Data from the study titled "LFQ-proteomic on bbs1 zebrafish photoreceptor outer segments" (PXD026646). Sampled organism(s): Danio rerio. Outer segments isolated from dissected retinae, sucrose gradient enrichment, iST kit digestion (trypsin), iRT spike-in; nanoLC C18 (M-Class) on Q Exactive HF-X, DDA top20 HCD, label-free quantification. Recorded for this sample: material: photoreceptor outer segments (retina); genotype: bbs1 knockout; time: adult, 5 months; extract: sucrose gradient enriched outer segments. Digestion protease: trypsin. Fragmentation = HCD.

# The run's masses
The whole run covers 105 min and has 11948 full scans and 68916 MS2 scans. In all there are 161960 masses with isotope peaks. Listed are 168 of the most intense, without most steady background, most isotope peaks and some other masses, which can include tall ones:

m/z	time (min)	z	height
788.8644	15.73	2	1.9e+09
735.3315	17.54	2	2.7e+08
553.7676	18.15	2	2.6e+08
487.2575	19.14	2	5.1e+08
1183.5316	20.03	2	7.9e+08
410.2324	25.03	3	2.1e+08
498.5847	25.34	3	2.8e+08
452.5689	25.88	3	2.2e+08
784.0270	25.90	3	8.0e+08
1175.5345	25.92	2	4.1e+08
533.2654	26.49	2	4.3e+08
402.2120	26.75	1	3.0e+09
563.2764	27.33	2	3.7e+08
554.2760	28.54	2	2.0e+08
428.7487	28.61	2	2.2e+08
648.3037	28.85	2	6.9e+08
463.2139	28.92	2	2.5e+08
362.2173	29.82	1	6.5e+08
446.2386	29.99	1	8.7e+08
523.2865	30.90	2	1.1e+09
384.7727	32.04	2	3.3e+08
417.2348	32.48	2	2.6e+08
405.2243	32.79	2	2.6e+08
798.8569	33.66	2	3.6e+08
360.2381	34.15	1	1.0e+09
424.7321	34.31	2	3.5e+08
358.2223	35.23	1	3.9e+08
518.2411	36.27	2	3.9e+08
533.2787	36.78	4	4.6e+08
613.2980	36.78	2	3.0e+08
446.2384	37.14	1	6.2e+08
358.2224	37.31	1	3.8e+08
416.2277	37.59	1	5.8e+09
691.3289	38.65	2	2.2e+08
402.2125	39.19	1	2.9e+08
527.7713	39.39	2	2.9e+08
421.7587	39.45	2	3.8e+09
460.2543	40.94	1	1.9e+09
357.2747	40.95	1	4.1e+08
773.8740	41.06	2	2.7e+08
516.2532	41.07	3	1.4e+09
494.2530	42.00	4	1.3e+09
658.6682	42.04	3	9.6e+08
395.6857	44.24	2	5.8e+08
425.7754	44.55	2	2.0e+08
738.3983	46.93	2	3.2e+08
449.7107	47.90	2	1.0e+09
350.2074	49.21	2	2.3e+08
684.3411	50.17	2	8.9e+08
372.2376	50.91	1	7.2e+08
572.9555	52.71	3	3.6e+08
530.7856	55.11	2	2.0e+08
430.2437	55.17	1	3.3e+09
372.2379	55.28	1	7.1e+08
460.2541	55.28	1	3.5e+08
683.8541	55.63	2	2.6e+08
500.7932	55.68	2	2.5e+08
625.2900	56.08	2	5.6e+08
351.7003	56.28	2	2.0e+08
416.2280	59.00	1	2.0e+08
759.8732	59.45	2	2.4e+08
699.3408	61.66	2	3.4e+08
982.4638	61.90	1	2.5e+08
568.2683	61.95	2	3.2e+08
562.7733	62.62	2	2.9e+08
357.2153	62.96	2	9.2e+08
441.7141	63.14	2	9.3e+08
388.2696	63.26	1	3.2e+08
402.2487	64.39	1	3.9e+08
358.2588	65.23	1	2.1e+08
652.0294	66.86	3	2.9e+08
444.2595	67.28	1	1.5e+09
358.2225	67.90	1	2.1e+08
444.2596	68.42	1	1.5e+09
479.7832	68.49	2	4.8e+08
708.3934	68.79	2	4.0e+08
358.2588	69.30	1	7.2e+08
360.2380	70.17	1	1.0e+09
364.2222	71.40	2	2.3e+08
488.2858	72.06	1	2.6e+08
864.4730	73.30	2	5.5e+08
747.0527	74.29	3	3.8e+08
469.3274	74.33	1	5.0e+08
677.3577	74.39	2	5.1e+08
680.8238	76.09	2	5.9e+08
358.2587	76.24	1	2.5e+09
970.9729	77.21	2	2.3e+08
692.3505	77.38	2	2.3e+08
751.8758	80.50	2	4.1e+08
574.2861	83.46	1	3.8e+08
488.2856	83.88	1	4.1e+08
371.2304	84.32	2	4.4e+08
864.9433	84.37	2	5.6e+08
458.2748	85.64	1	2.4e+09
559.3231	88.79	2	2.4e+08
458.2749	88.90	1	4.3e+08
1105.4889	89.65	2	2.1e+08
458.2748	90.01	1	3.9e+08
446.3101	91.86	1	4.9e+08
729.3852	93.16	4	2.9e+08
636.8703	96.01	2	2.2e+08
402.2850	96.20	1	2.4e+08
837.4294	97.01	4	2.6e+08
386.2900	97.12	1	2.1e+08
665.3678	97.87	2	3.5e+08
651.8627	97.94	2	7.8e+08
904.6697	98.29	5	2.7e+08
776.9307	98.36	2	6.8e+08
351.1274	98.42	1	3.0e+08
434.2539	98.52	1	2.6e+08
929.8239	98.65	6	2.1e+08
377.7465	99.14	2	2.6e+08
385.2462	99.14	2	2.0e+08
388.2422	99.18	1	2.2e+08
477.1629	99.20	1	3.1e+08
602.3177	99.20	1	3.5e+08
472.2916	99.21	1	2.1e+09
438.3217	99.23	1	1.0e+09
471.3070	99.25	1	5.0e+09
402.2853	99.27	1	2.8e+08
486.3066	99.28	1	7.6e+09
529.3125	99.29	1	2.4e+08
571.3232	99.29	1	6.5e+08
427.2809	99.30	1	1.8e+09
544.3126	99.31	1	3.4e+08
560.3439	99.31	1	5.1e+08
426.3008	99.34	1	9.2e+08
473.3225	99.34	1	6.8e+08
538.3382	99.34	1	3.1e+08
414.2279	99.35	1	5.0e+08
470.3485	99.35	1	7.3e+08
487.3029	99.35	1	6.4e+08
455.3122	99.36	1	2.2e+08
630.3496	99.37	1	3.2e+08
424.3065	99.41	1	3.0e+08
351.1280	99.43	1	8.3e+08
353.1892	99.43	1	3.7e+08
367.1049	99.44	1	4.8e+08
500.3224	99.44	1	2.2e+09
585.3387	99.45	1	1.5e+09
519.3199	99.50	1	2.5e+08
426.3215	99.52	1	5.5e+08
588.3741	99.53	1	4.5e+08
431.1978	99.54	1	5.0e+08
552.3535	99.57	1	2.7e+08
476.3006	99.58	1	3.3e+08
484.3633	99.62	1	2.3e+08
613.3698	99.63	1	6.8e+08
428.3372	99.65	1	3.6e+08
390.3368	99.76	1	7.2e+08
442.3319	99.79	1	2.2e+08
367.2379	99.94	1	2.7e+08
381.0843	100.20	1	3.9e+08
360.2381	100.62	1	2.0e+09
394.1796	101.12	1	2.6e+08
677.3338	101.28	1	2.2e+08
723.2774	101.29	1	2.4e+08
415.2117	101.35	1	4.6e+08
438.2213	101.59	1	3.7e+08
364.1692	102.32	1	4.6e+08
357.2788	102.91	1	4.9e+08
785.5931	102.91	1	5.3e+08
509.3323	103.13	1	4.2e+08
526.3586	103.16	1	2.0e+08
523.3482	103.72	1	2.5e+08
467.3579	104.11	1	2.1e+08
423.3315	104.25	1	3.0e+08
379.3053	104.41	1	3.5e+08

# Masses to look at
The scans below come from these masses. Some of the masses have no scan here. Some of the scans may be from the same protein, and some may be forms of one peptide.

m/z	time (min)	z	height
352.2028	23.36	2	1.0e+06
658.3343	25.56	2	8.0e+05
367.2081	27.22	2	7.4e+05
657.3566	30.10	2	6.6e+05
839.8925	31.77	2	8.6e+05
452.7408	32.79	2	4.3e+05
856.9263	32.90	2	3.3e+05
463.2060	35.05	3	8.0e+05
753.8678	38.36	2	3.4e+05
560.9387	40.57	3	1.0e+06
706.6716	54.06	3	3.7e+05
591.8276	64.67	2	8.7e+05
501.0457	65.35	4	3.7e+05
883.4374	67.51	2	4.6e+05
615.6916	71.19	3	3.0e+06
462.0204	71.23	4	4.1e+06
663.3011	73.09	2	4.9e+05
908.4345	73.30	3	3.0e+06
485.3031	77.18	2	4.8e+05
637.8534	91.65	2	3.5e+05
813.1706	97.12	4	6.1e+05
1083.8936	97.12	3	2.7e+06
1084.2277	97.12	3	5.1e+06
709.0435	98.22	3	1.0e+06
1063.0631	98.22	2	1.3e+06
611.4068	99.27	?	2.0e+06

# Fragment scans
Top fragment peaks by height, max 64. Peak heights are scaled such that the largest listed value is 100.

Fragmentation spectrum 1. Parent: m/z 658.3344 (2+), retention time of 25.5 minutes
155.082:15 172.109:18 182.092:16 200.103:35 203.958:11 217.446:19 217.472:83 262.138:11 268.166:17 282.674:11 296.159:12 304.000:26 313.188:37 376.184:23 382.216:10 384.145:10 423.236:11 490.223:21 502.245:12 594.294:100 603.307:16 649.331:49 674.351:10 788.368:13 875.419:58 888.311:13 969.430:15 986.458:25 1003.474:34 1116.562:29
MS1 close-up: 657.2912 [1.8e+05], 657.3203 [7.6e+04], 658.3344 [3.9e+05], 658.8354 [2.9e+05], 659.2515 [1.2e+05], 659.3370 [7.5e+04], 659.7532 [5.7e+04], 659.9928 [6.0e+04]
Top hit: QAIQSNALNNDK
Probability correct: 99%
Interpreted peaks:
172.11: a2+
182.09: b2-H2O+
200.10: b2+
262.14: y2+
296.16: b3-NH3+
313.19: b3+
376.18: y3+
423.24: b4-H2O+
490.22: y4+
502.25: y9++
594.29: y11++
603.31: y5+
649.33: precursor-H2O++
674.35: y6+
875.42: y8+
986.46: y9-NH3+
1003.47: y9+
1116.56: y10+

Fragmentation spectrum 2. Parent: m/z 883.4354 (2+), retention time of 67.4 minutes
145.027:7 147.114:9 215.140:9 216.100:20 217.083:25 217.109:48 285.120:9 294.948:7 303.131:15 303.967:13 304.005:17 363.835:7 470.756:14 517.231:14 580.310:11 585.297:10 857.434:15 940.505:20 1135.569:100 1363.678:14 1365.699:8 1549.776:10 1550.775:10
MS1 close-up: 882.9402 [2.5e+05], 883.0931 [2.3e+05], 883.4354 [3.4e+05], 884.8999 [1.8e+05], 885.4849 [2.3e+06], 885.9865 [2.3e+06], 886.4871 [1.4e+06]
Top hit: SQSVDIPDEGYAGSLVK with an M+1 precursor
Probability correct: 90%
Interpreted peaks:
147.11: y1+
216.10: b2+
285.12: b3-H2O+
303.13: b3+
517.23: b5+
1135.57: y11+
1363.68: y13+
1549.78: y15+
1550.78: y15+ iso1

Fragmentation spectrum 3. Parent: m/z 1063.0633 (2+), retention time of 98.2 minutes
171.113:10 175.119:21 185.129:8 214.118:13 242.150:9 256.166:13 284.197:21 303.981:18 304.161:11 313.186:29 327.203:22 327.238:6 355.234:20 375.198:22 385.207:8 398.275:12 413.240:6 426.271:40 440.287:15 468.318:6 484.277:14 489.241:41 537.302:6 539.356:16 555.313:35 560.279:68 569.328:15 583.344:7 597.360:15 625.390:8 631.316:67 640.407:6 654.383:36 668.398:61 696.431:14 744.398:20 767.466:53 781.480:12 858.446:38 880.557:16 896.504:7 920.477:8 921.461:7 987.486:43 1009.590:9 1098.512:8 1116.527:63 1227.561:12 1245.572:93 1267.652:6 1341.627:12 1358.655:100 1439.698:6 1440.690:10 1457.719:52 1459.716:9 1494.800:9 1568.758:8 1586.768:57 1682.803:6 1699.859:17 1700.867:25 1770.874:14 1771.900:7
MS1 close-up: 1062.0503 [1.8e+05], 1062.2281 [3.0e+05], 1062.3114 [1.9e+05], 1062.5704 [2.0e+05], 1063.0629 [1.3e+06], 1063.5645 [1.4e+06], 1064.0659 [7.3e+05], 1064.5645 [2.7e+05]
Top hit: VAIAALEVLEEENLAANAER
Probability correct: 99%
Interpreted peaks:
171.11: b2+
175.12: y1+
185.13: internal AI
256.17: internal AIA
284.20: b3+
304.16: y2+
327.20: internal AIAA
327.24: a4+
355.23: b4+
375.20: y3+
385.21: internal AALE
398.28: a5+
413.24: internal ALEV
426.27: b5+
489.24: y4+
539.36: b6+
560.28: y5+
631.32: y6+
640.41: a7+
668.40: b7+
744.40: y7+
767.47: b8+
858.45: y8+
880.56: b9+
921.46: y17++
987.49: y9+
1009.59: b10+
1098.51: y10-H2O+
1116.53: y10+
1227.56: y11-H2O+
1245.57: y11+
1341.63: y12-NH3+
1358.66: y12+
1440.69: y13-NH3+
1457.72: y13+
1494.80: b14+
1568.76: y14-H2O+
1586.77: y14+
1699.86: y15+
1700.87: y15+ iso1
1770.87: y16+

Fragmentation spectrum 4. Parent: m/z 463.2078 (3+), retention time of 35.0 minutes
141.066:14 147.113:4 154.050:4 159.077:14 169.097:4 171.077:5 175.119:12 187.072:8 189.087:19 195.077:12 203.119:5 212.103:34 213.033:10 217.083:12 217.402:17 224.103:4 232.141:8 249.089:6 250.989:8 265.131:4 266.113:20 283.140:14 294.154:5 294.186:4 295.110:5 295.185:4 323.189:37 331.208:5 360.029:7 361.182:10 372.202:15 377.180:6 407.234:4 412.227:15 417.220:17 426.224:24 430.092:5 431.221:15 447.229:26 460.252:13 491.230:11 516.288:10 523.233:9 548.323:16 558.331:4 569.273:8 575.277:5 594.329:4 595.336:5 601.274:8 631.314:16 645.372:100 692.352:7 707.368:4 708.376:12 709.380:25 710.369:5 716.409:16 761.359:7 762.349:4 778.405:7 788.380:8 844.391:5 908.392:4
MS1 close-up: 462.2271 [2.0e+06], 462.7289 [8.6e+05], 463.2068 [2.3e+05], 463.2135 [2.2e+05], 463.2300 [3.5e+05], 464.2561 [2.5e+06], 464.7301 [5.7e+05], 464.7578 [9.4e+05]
Top hit: GEGVHM[Oxidation]WDVEGR
Probability correct: 90%
Interpreted peaks:
159.08: a2+
175.12: y1+
187.07: b2+
232.14: y2+
361.18: y3+
460.25: y4+
491.23: y8-CH4SO++
523.23: y8++
569.27: y10-CH4SO++
575.28: y5+
601.27: y10++
761.36: y6+
844.39: y7-CH4SO+
908.39: y7+

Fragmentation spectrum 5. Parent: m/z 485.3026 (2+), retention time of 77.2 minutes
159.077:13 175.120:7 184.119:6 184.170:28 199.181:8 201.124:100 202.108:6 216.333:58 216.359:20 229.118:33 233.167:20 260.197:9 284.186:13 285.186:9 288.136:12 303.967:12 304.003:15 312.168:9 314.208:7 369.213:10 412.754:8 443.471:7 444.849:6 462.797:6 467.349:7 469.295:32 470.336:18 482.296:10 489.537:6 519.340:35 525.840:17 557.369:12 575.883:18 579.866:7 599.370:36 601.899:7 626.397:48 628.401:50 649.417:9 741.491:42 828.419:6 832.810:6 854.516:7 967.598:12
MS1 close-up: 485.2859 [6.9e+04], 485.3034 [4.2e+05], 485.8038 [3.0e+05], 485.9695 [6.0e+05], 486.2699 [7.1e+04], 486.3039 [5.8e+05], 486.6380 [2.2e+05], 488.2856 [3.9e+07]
Top hit: DLLASPLIK
Probability correct: 99%
Interpreted peaks:
201.12: a2+
229.12: b2+
260.20: y2+
314.21: a3+
369.21: internal LASP
470.34: y4+
557.37: y5+
628.40: y6+
741.49: y7+

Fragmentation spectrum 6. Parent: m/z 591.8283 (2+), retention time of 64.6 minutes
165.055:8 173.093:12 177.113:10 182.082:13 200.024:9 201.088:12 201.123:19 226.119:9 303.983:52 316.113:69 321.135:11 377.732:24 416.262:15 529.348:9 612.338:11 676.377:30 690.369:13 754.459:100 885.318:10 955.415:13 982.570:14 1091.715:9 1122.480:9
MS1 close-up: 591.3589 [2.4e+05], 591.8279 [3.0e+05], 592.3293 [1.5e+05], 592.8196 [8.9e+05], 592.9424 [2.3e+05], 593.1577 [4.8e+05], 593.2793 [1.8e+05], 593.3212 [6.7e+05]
Top hit: AEDLPQLGLAR
Probability correct: 99%
Interpreted peaks:
173.09: a2+
201.09: b2+
226.12: internal PQ
316.11: b3+
377.73: y7++
416.26: y4+
529.35: y5+
754.46: y7+
982.57: y9+

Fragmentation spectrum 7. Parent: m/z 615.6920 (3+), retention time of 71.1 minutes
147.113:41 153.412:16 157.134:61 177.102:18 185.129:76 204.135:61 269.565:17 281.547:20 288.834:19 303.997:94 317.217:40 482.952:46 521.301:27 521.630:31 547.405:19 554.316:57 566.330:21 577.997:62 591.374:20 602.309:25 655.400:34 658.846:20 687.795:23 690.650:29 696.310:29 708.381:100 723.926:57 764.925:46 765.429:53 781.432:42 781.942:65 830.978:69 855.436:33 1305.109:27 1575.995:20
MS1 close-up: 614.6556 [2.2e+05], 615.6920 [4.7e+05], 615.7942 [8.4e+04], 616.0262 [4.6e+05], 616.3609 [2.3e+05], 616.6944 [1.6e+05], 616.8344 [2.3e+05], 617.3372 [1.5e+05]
Top hit: LAVDHEAVRPDLVILGK
Probability correct: 99%
Interpreted peaks:
147.11: y1+
157.13: a2+
185.13: b2+
204.14: y2+
317.22: y3+
554.32: y15+++
578.00: y16+++
602.31: b11++
655.40: y12++
658.85: b12++
708.38: b13++
723.93: y13++
764.93: b14++
765.43: b14++ iso1
781.43: y14++
830.98: y15++

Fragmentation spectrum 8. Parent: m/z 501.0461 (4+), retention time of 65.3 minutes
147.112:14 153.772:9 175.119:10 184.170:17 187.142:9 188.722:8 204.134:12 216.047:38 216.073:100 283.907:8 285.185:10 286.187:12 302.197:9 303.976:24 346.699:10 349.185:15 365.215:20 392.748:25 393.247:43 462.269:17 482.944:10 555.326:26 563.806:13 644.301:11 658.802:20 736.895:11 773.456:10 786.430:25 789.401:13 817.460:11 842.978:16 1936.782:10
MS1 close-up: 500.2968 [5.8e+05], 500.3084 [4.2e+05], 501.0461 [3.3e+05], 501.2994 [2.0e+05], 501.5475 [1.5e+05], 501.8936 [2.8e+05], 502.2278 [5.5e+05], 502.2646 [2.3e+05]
Compared with scan 7, this peptide measures about 156.10 Da heavier. The peaks in common include that scan's y1+ and y2+. Shifted by that mass, divided by the ion's charge: scan 7's b12++ to 736.90 (b13++ here), b13++ to 786.43 (b14++ here), b14++ to 842.98 (b15++ here).
Top hit: RLAVDHEAVRPDLVILGK
Probability correct: 90%
Interpreted peaks:
147.11: y1+
204.13: y2+
346.70: b6++
482.94: y13+++
555.33: b5+
736.90: b13++
786.43: b14++
842.98: b15++

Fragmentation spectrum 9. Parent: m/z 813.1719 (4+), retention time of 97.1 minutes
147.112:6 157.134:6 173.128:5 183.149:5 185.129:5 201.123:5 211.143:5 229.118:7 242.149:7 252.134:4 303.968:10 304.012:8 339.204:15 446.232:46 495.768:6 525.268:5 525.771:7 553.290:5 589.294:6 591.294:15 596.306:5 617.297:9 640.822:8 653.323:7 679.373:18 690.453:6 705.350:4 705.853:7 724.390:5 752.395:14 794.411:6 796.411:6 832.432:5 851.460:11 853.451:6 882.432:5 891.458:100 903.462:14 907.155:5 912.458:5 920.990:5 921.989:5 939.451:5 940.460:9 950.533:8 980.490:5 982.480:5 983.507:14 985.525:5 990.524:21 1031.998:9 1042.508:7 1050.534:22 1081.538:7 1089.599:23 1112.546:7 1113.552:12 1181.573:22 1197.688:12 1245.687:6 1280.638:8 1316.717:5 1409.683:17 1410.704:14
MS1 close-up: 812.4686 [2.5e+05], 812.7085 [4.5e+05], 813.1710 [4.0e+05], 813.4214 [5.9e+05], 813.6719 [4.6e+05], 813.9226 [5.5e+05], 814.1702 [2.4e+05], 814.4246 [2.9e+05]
Top hit: ALQDPHVAAFMVEPIQGEAGVVVPDAGYLQK
Probability correct: 99%
Interpreted peaks:
147.11: y1+
157.13: a2+
183.15: internal PI-CO
185.13: b2+
201.12: internal VE-CO
211.14: internal PI
229.12: internal VE
242.15: internal LQ
339.20: internal PIQ
446.23: y8++
495.77: y9++
525.27: b5+
525.77: b10++
591.29: b11++
596.31: internal PIQGEA
617.30: internal PDAGYL
640.82: b12++
679.37: y6+
705.35: b13++
705.85: b13++ iso1
794.41: y7+
832.43: b8+
891.46: y8+
903.46: b9+
920.99: y18++
985.53: y19++
990.52: y9+
1050.53: b10+
1089.60: y10+
1181.57: b11+
1245.69: y12+
1280.64: b12+
1316.72: y13+
1409.68: b13+

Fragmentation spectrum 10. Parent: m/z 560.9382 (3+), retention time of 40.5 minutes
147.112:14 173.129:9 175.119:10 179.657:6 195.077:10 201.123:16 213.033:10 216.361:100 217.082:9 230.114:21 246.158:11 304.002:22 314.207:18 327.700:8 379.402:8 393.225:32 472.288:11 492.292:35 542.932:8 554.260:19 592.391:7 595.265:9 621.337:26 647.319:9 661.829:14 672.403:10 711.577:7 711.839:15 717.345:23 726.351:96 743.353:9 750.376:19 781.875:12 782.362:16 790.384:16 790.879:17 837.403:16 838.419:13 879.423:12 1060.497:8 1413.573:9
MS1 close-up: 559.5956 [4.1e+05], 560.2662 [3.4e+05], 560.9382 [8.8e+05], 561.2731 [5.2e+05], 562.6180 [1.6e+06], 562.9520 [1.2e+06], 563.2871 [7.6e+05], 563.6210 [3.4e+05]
Top hit: TQERPMTSEEVFAR
Probability correct: 99%
Interpreted peaks:
175.12: y1+
217.08: internal SE
230.11: b2+
246.16: y2+
393.23: y3+
492.29: y4+
595.27: b10++
621.34: y5+
661.83: y11++
717.35: y12-H2O++
726.35: y12++
743.35: b6+
750.38: y6+
781.88: y13-NH3++
790.38: y13++
790.88: y13++ iso1
837.40: y7+

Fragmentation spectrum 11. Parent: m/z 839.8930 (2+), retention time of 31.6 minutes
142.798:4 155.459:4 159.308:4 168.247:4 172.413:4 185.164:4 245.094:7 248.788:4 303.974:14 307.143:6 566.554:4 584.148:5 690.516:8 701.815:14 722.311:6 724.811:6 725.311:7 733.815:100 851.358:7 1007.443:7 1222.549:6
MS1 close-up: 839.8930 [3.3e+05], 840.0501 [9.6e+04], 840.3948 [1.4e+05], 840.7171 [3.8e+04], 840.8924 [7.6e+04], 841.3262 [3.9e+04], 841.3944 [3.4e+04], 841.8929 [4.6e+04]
Top hit: VLPM[Oxidation]NTGVEGGETAC[Carbamidomethyl]K
Probability correct: 90%
Interpreted peaks:
185.16: a2+
245.09: internal PM[Oxidation]
307.14: y2+
701.82: y14-CH4SO++
722.31: y7+
724.81: y14-H2O++
725.31: y14-NH3++
733.82: y14++
851.36: y8+
1007.44: y10+
1222.55: y12+

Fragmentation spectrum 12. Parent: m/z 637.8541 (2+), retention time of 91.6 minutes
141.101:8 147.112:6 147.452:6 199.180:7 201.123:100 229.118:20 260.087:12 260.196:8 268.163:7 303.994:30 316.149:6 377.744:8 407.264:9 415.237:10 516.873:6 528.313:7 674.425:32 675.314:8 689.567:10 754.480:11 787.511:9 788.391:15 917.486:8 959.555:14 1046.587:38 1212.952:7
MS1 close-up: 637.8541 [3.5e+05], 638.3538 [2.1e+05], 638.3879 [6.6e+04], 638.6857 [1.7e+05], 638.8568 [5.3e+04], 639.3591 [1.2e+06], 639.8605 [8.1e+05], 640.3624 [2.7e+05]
Top hit: DISGDLPAVFIK
Probability correct: 99%
Interpreted peaks:
147.11: y1+
201.12: a2+
229.12: b2+
260.09: internal SGD
260.20: y2+
316.15: b3+
407.26: y3+
415.24: internal PAVF
674.43: y6+
787.51: y7+
959.56: y9+
1046.59: y10+

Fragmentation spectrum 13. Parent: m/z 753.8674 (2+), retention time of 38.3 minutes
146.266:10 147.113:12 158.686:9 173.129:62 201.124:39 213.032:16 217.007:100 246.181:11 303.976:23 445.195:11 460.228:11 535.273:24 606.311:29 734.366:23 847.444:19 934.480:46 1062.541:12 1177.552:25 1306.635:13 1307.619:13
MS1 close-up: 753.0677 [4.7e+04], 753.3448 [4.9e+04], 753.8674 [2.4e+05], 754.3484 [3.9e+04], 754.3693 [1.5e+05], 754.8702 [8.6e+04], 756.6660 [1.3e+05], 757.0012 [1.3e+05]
Top hit: SLEDQSLQASSDVK
Probability correct: 99%
Interpreted peaks:
147.11: y1+
173.13: a2+
201.12: b2+
246.18: y2+
445.20: b4+
535.27: y5+
606.31: y6+
734.37: y7+
847.44: y8+
934.48: y9+
1062.54: y10+
1177.55: y11+
1306.64: y12+

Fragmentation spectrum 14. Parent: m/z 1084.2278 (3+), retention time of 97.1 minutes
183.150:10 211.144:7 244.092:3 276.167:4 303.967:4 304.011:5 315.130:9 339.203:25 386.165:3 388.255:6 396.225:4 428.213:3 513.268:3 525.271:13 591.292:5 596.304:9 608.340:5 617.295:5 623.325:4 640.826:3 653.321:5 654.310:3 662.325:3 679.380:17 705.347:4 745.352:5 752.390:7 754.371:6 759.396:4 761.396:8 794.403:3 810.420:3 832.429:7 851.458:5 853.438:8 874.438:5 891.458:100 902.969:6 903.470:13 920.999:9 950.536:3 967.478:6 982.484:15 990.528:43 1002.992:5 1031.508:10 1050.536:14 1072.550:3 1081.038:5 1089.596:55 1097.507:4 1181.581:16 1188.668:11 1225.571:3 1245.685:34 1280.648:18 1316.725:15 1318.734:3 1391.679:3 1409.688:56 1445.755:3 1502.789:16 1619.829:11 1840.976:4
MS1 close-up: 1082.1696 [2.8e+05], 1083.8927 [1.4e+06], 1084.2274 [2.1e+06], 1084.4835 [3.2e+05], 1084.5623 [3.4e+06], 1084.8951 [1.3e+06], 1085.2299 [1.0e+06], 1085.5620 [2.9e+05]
Top hit: ALQDPHVAAFMVEPIQGEAGVVVPDAGYLQK with an M+1 precursor
Probability correct: 99%
Interpreted peaks:
183.15: internal PI-CO
211.14: internal PI
244.09: internal QD
276.17: y4++
315.13: internal QGE
339.20: internal PIQ
386.17: internal QGEA
388.26: y3+
396.23: internal PIQG
428.21: b4+
525.27: b5+
591.29: b11++
596.30: internal PIQGEA
608.34: y5+
617.30: internal PDAGYL
640.83: b12++
662.33: b6+
679.38: y6+
705.35: b13++
745.35: b14-NH3++
761.40: b7+
794.40: y7+
810.42: b15++
832.43: b8+
874.44: b16++
891.46: y8+
902.97: b17++
903.47: b9+
921.00: y18++
967.48: b18++
990.53: y9+
1002.99: b19++
1031.51: b20++
1050.54: b10+
1081.04: b21++
1089.60: y10+
1181.58: b11+
1188.67: y11+
1245.69: y12+
1280.65: b12+
1316.73: y13+
1391.68: b13-H2O+
1409.69: b13+
1445.76: y14+
1502.79: y15+
1619.83: b15+
1840.98: y18+

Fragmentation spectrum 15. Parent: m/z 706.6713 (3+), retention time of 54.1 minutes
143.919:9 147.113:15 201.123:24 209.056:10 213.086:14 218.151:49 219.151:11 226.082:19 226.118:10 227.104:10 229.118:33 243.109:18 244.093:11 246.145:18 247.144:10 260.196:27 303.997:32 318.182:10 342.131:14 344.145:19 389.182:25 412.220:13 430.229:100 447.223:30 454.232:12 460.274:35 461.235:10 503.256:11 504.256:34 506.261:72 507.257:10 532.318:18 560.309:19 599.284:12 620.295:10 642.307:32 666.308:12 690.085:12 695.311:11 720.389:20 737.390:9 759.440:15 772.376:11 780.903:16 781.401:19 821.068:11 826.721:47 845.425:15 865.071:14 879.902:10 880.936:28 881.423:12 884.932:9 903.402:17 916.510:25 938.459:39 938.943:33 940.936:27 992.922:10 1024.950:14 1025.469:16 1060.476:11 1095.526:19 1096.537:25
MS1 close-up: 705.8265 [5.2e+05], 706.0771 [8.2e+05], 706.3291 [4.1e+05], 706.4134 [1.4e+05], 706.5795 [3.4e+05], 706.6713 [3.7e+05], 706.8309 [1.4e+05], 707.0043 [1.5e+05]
Top hit: NQDAESGEQDKPVPDITFK
Probability correct: 90%
Interpreted peaks:
147.11: y1+
226.08: b2-NH3+
243.11: b2+
246.15: y4-NH3++
720.39: y6+
737.39: y13++
772.38: y14-NH3++
780.90: y14++
781.40: y14++ iso1
845.43: y15++
880.94: y16++
916.51: y8+
938.46: y17++

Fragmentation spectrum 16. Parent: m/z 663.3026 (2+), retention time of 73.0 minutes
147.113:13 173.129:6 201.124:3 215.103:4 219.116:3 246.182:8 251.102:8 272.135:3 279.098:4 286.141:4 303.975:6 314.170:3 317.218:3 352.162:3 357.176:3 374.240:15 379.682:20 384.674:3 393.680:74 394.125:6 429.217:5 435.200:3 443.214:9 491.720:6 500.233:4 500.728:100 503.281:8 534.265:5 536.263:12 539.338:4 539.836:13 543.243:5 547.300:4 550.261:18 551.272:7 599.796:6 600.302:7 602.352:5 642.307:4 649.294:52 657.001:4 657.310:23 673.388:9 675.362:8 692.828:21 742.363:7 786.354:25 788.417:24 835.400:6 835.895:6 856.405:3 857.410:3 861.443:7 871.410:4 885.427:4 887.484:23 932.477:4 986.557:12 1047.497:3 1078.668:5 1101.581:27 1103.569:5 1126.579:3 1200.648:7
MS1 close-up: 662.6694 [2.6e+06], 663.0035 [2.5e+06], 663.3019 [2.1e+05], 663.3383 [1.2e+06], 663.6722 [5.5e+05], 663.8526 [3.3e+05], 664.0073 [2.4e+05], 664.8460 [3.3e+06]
Top hit: DYDAWQVC[Carbamidomethyl]LR
Probability correct: 90%
Interpreted peaks:
251.10: a2+
279.10: b2+
394.13: b3+
547.30: y4+
675.36: y5+
861.44: y6+
932.48: y7+
1047.50: y8+
Likely also present: RDYVDHVDVVDAVEGAVK, charge 3, m/z 662.67; its peaks: y1+ 147.11, y2+ 246.18, b2+ 272.14, y3+ 317.22, y4+ 374.24, b3+ 435.20, y5+ 503.28, b4+ 534.27, y6+ 602.35, b5+ 649.29, y7+ 673.39, b6+ 786.35, y8+ 788.42, b7+ 885.43, y9+ 887.48, y10+ 986.56, y11+ 1101.58, y12+ 1200.65

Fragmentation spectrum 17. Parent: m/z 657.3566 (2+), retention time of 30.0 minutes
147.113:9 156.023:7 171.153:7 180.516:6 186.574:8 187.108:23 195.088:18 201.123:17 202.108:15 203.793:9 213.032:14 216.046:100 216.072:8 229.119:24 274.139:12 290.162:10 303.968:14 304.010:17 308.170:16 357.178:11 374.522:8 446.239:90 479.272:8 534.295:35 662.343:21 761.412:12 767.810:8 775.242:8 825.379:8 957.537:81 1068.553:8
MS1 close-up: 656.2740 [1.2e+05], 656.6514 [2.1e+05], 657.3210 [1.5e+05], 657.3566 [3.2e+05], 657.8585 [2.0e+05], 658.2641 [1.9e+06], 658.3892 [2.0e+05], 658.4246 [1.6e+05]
Top hit: VEQPVVTATAGNK
Probability correct: 90%
Interpreted peaks:
147.11: y1+
201.12: a2+
229.12: b2+
274.14: internal TAT
357.18: b3+
479.27: y10++
534.30: y11-H2O++
662.34: y7+
761.41: y8+
957.54: y10+

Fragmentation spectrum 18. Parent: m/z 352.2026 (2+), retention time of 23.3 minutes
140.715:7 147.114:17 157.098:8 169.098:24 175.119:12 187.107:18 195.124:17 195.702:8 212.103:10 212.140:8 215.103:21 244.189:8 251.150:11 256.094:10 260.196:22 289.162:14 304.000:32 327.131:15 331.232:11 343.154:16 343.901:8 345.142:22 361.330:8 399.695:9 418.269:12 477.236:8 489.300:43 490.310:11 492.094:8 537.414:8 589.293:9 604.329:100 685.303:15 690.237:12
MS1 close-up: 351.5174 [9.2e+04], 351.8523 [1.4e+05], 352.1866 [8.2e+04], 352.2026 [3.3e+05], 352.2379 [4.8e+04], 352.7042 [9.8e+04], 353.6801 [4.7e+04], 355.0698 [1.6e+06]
Top hit: VDASALK
Probability correct: 99%
Interpreted peaks:
147.11: y1+
187.11: a2+
215.10: b2+
260.20: y2+
331.23: y3+
345.14: internal DASA
418.27: y4+
489.30: y5+
604.33: y6+

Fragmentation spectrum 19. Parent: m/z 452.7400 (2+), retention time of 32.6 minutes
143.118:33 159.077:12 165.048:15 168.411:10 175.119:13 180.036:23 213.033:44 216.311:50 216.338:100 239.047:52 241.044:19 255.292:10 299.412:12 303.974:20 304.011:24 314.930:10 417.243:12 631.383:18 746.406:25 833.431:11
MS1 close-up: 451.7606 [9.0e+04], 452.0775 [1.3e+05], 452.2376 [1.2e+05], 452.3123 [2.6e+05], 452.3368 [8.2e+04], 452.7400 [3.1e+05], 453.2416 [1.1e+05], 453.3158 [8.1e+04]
Top hit: ASDTLLER
Probability correct: 95%
Interpreted peaks:
159.08: b2+
175.12: y1+
417.24: y3+
631.38: y5+
746.41: y6+
833.43: y7+

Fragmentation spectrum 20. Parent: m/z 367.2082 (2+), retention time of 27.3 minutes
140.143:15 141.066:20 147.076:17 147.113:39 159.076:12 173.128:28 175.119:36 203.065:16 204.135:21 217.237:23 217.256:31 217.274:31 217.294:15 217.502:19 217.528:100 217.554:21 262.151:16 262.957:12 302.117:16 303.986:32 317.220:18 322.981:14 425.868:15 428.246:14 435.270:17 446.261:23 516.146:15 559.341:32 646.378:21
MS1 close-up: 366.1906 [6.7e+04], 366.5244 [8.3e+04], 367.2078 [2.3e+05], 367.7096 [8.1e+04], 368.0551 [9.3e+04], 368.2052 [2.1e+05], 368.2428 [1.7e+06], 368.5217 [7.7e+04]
Top hit: SSIEIGK
Probability correct: 99%
Interpreted peaks:
147.08: a2+
147.11: y1+
204.14: y2+
317.22: y3+
428.25: y4-H2O+
446.26: y4+
559.34: y5+
646.38: y6+

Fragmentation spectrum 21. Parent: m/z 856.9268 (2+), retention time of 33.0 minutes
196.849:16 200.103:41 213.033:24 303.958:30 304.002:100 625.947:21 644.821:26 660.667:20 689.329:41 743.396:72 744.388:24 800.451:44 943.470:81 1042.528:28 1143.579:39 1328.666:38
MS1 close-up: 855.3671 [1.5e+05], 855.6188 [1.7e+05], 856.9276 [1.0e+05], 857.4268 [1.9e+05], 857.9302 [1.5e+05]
Top hit: AQANGQTVAEPQEEIK
Probability correct: 90%
Interpreted peaks:
200.10: b2+
743.40: y6+
943.47: y8+
1042.53: y9+
1143.58: y10+
1328.67: y12+

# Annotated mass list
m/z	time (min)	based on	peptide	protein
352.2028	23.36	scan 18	VDASALK	mtdha
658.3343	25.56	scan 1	QAIQSNALNNDK	mtdha
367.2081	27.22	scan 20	SSIEIGK	mtdha
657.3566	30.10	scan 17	VEQPVVTATAGNK	mtdha
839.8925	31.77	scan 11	VLPM[Oxidation]NTGVEGGETAC[Carbamidomethyl]K	oat
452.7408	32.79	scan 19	ASDTLLER	prss59
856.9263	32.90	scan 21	AQANGQTVAEPQEEIK	mtdha
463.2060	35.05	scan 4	GEGVHM[Oxidation]WDVEGR	oat
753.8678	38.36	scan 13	SLEDQSLQASSDVK	oxr1b
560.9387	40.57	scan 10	TQERPMTSEEVFAR	oat
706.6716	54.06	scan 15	NQDAESGEQDKPVPDITFK	oxr1b
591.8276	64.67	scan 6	AEDLPQLGLAR	prss59
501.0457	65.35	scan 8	RLAVDHEAVRPDLVILGK	oat
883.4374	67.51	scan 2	SQSVDIPDEGYAGSLVK with an M+1 precursor	oxr1b
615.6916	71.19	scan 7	LAVDHEAVRPDLVILGK	oat
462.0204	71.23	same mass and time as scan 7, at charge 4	LAVDHEAVRPDLVILGK	oat
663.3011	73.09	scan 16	DYDAWQVC[Carbamidomethyl]LR	oat
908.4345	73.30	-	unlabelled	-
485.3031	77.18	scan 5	DLLASPLIK	oxr1b
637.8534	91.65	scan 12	DISGDLPAVFIK	prss59
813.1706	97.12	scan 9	ALQDPHVAAFMVEPIQGEAGVVVPDAGYLQK	oat
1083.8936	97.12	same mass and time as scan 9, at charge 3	ALQDPHVAAFMVEPIQGEAGVVVPDAGYLQK	oat
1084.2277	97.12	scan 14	ALQDPHVAAFMVEPIQGEAGVVVPDAGYLQK with an M+1 precursor	oat
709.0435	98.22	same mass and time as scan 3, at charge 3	VAIAALEVLEEENLAANAER	oat
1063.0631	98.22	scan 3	VAIAALEVLEEENLAANAER	oat
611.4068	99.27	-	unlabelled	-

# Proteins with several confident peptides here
- Scans 1, 17, 18, 20 and 21: 5 peptides of Metadherin a (mtdha, A0A2R8QJH1). These scans cover residues 121-136, 264-276, 318-329, 387-393 and 433-439 of its 543 residues.
- Scans 2, 5, 13 and 15: 4 peptides of Oxidation resistance protein 1 (oxr1b, I3ISS4). These scans cover residues 11-36, 469-482 and 601-619 of its 841 residues.
- Scans 3, 4, 7, 8, 9, 10, 11, 14 and 16: 8 peptides of Ornithine aminotransferase, mitochondrial isoform X1 (oat, A0AC58GW67). These scans cover residues 38-51, 70-81, 141-156, 223-253, 280-297, 337-356 and 392-401 of its 444 residues.
- Scans 6, 12 and 19: 3 peptides of Serine protease 16 (prss59, F1Q7G9). These scans cover residues 228-235, 441-452 and 465-475 of its 488 residues.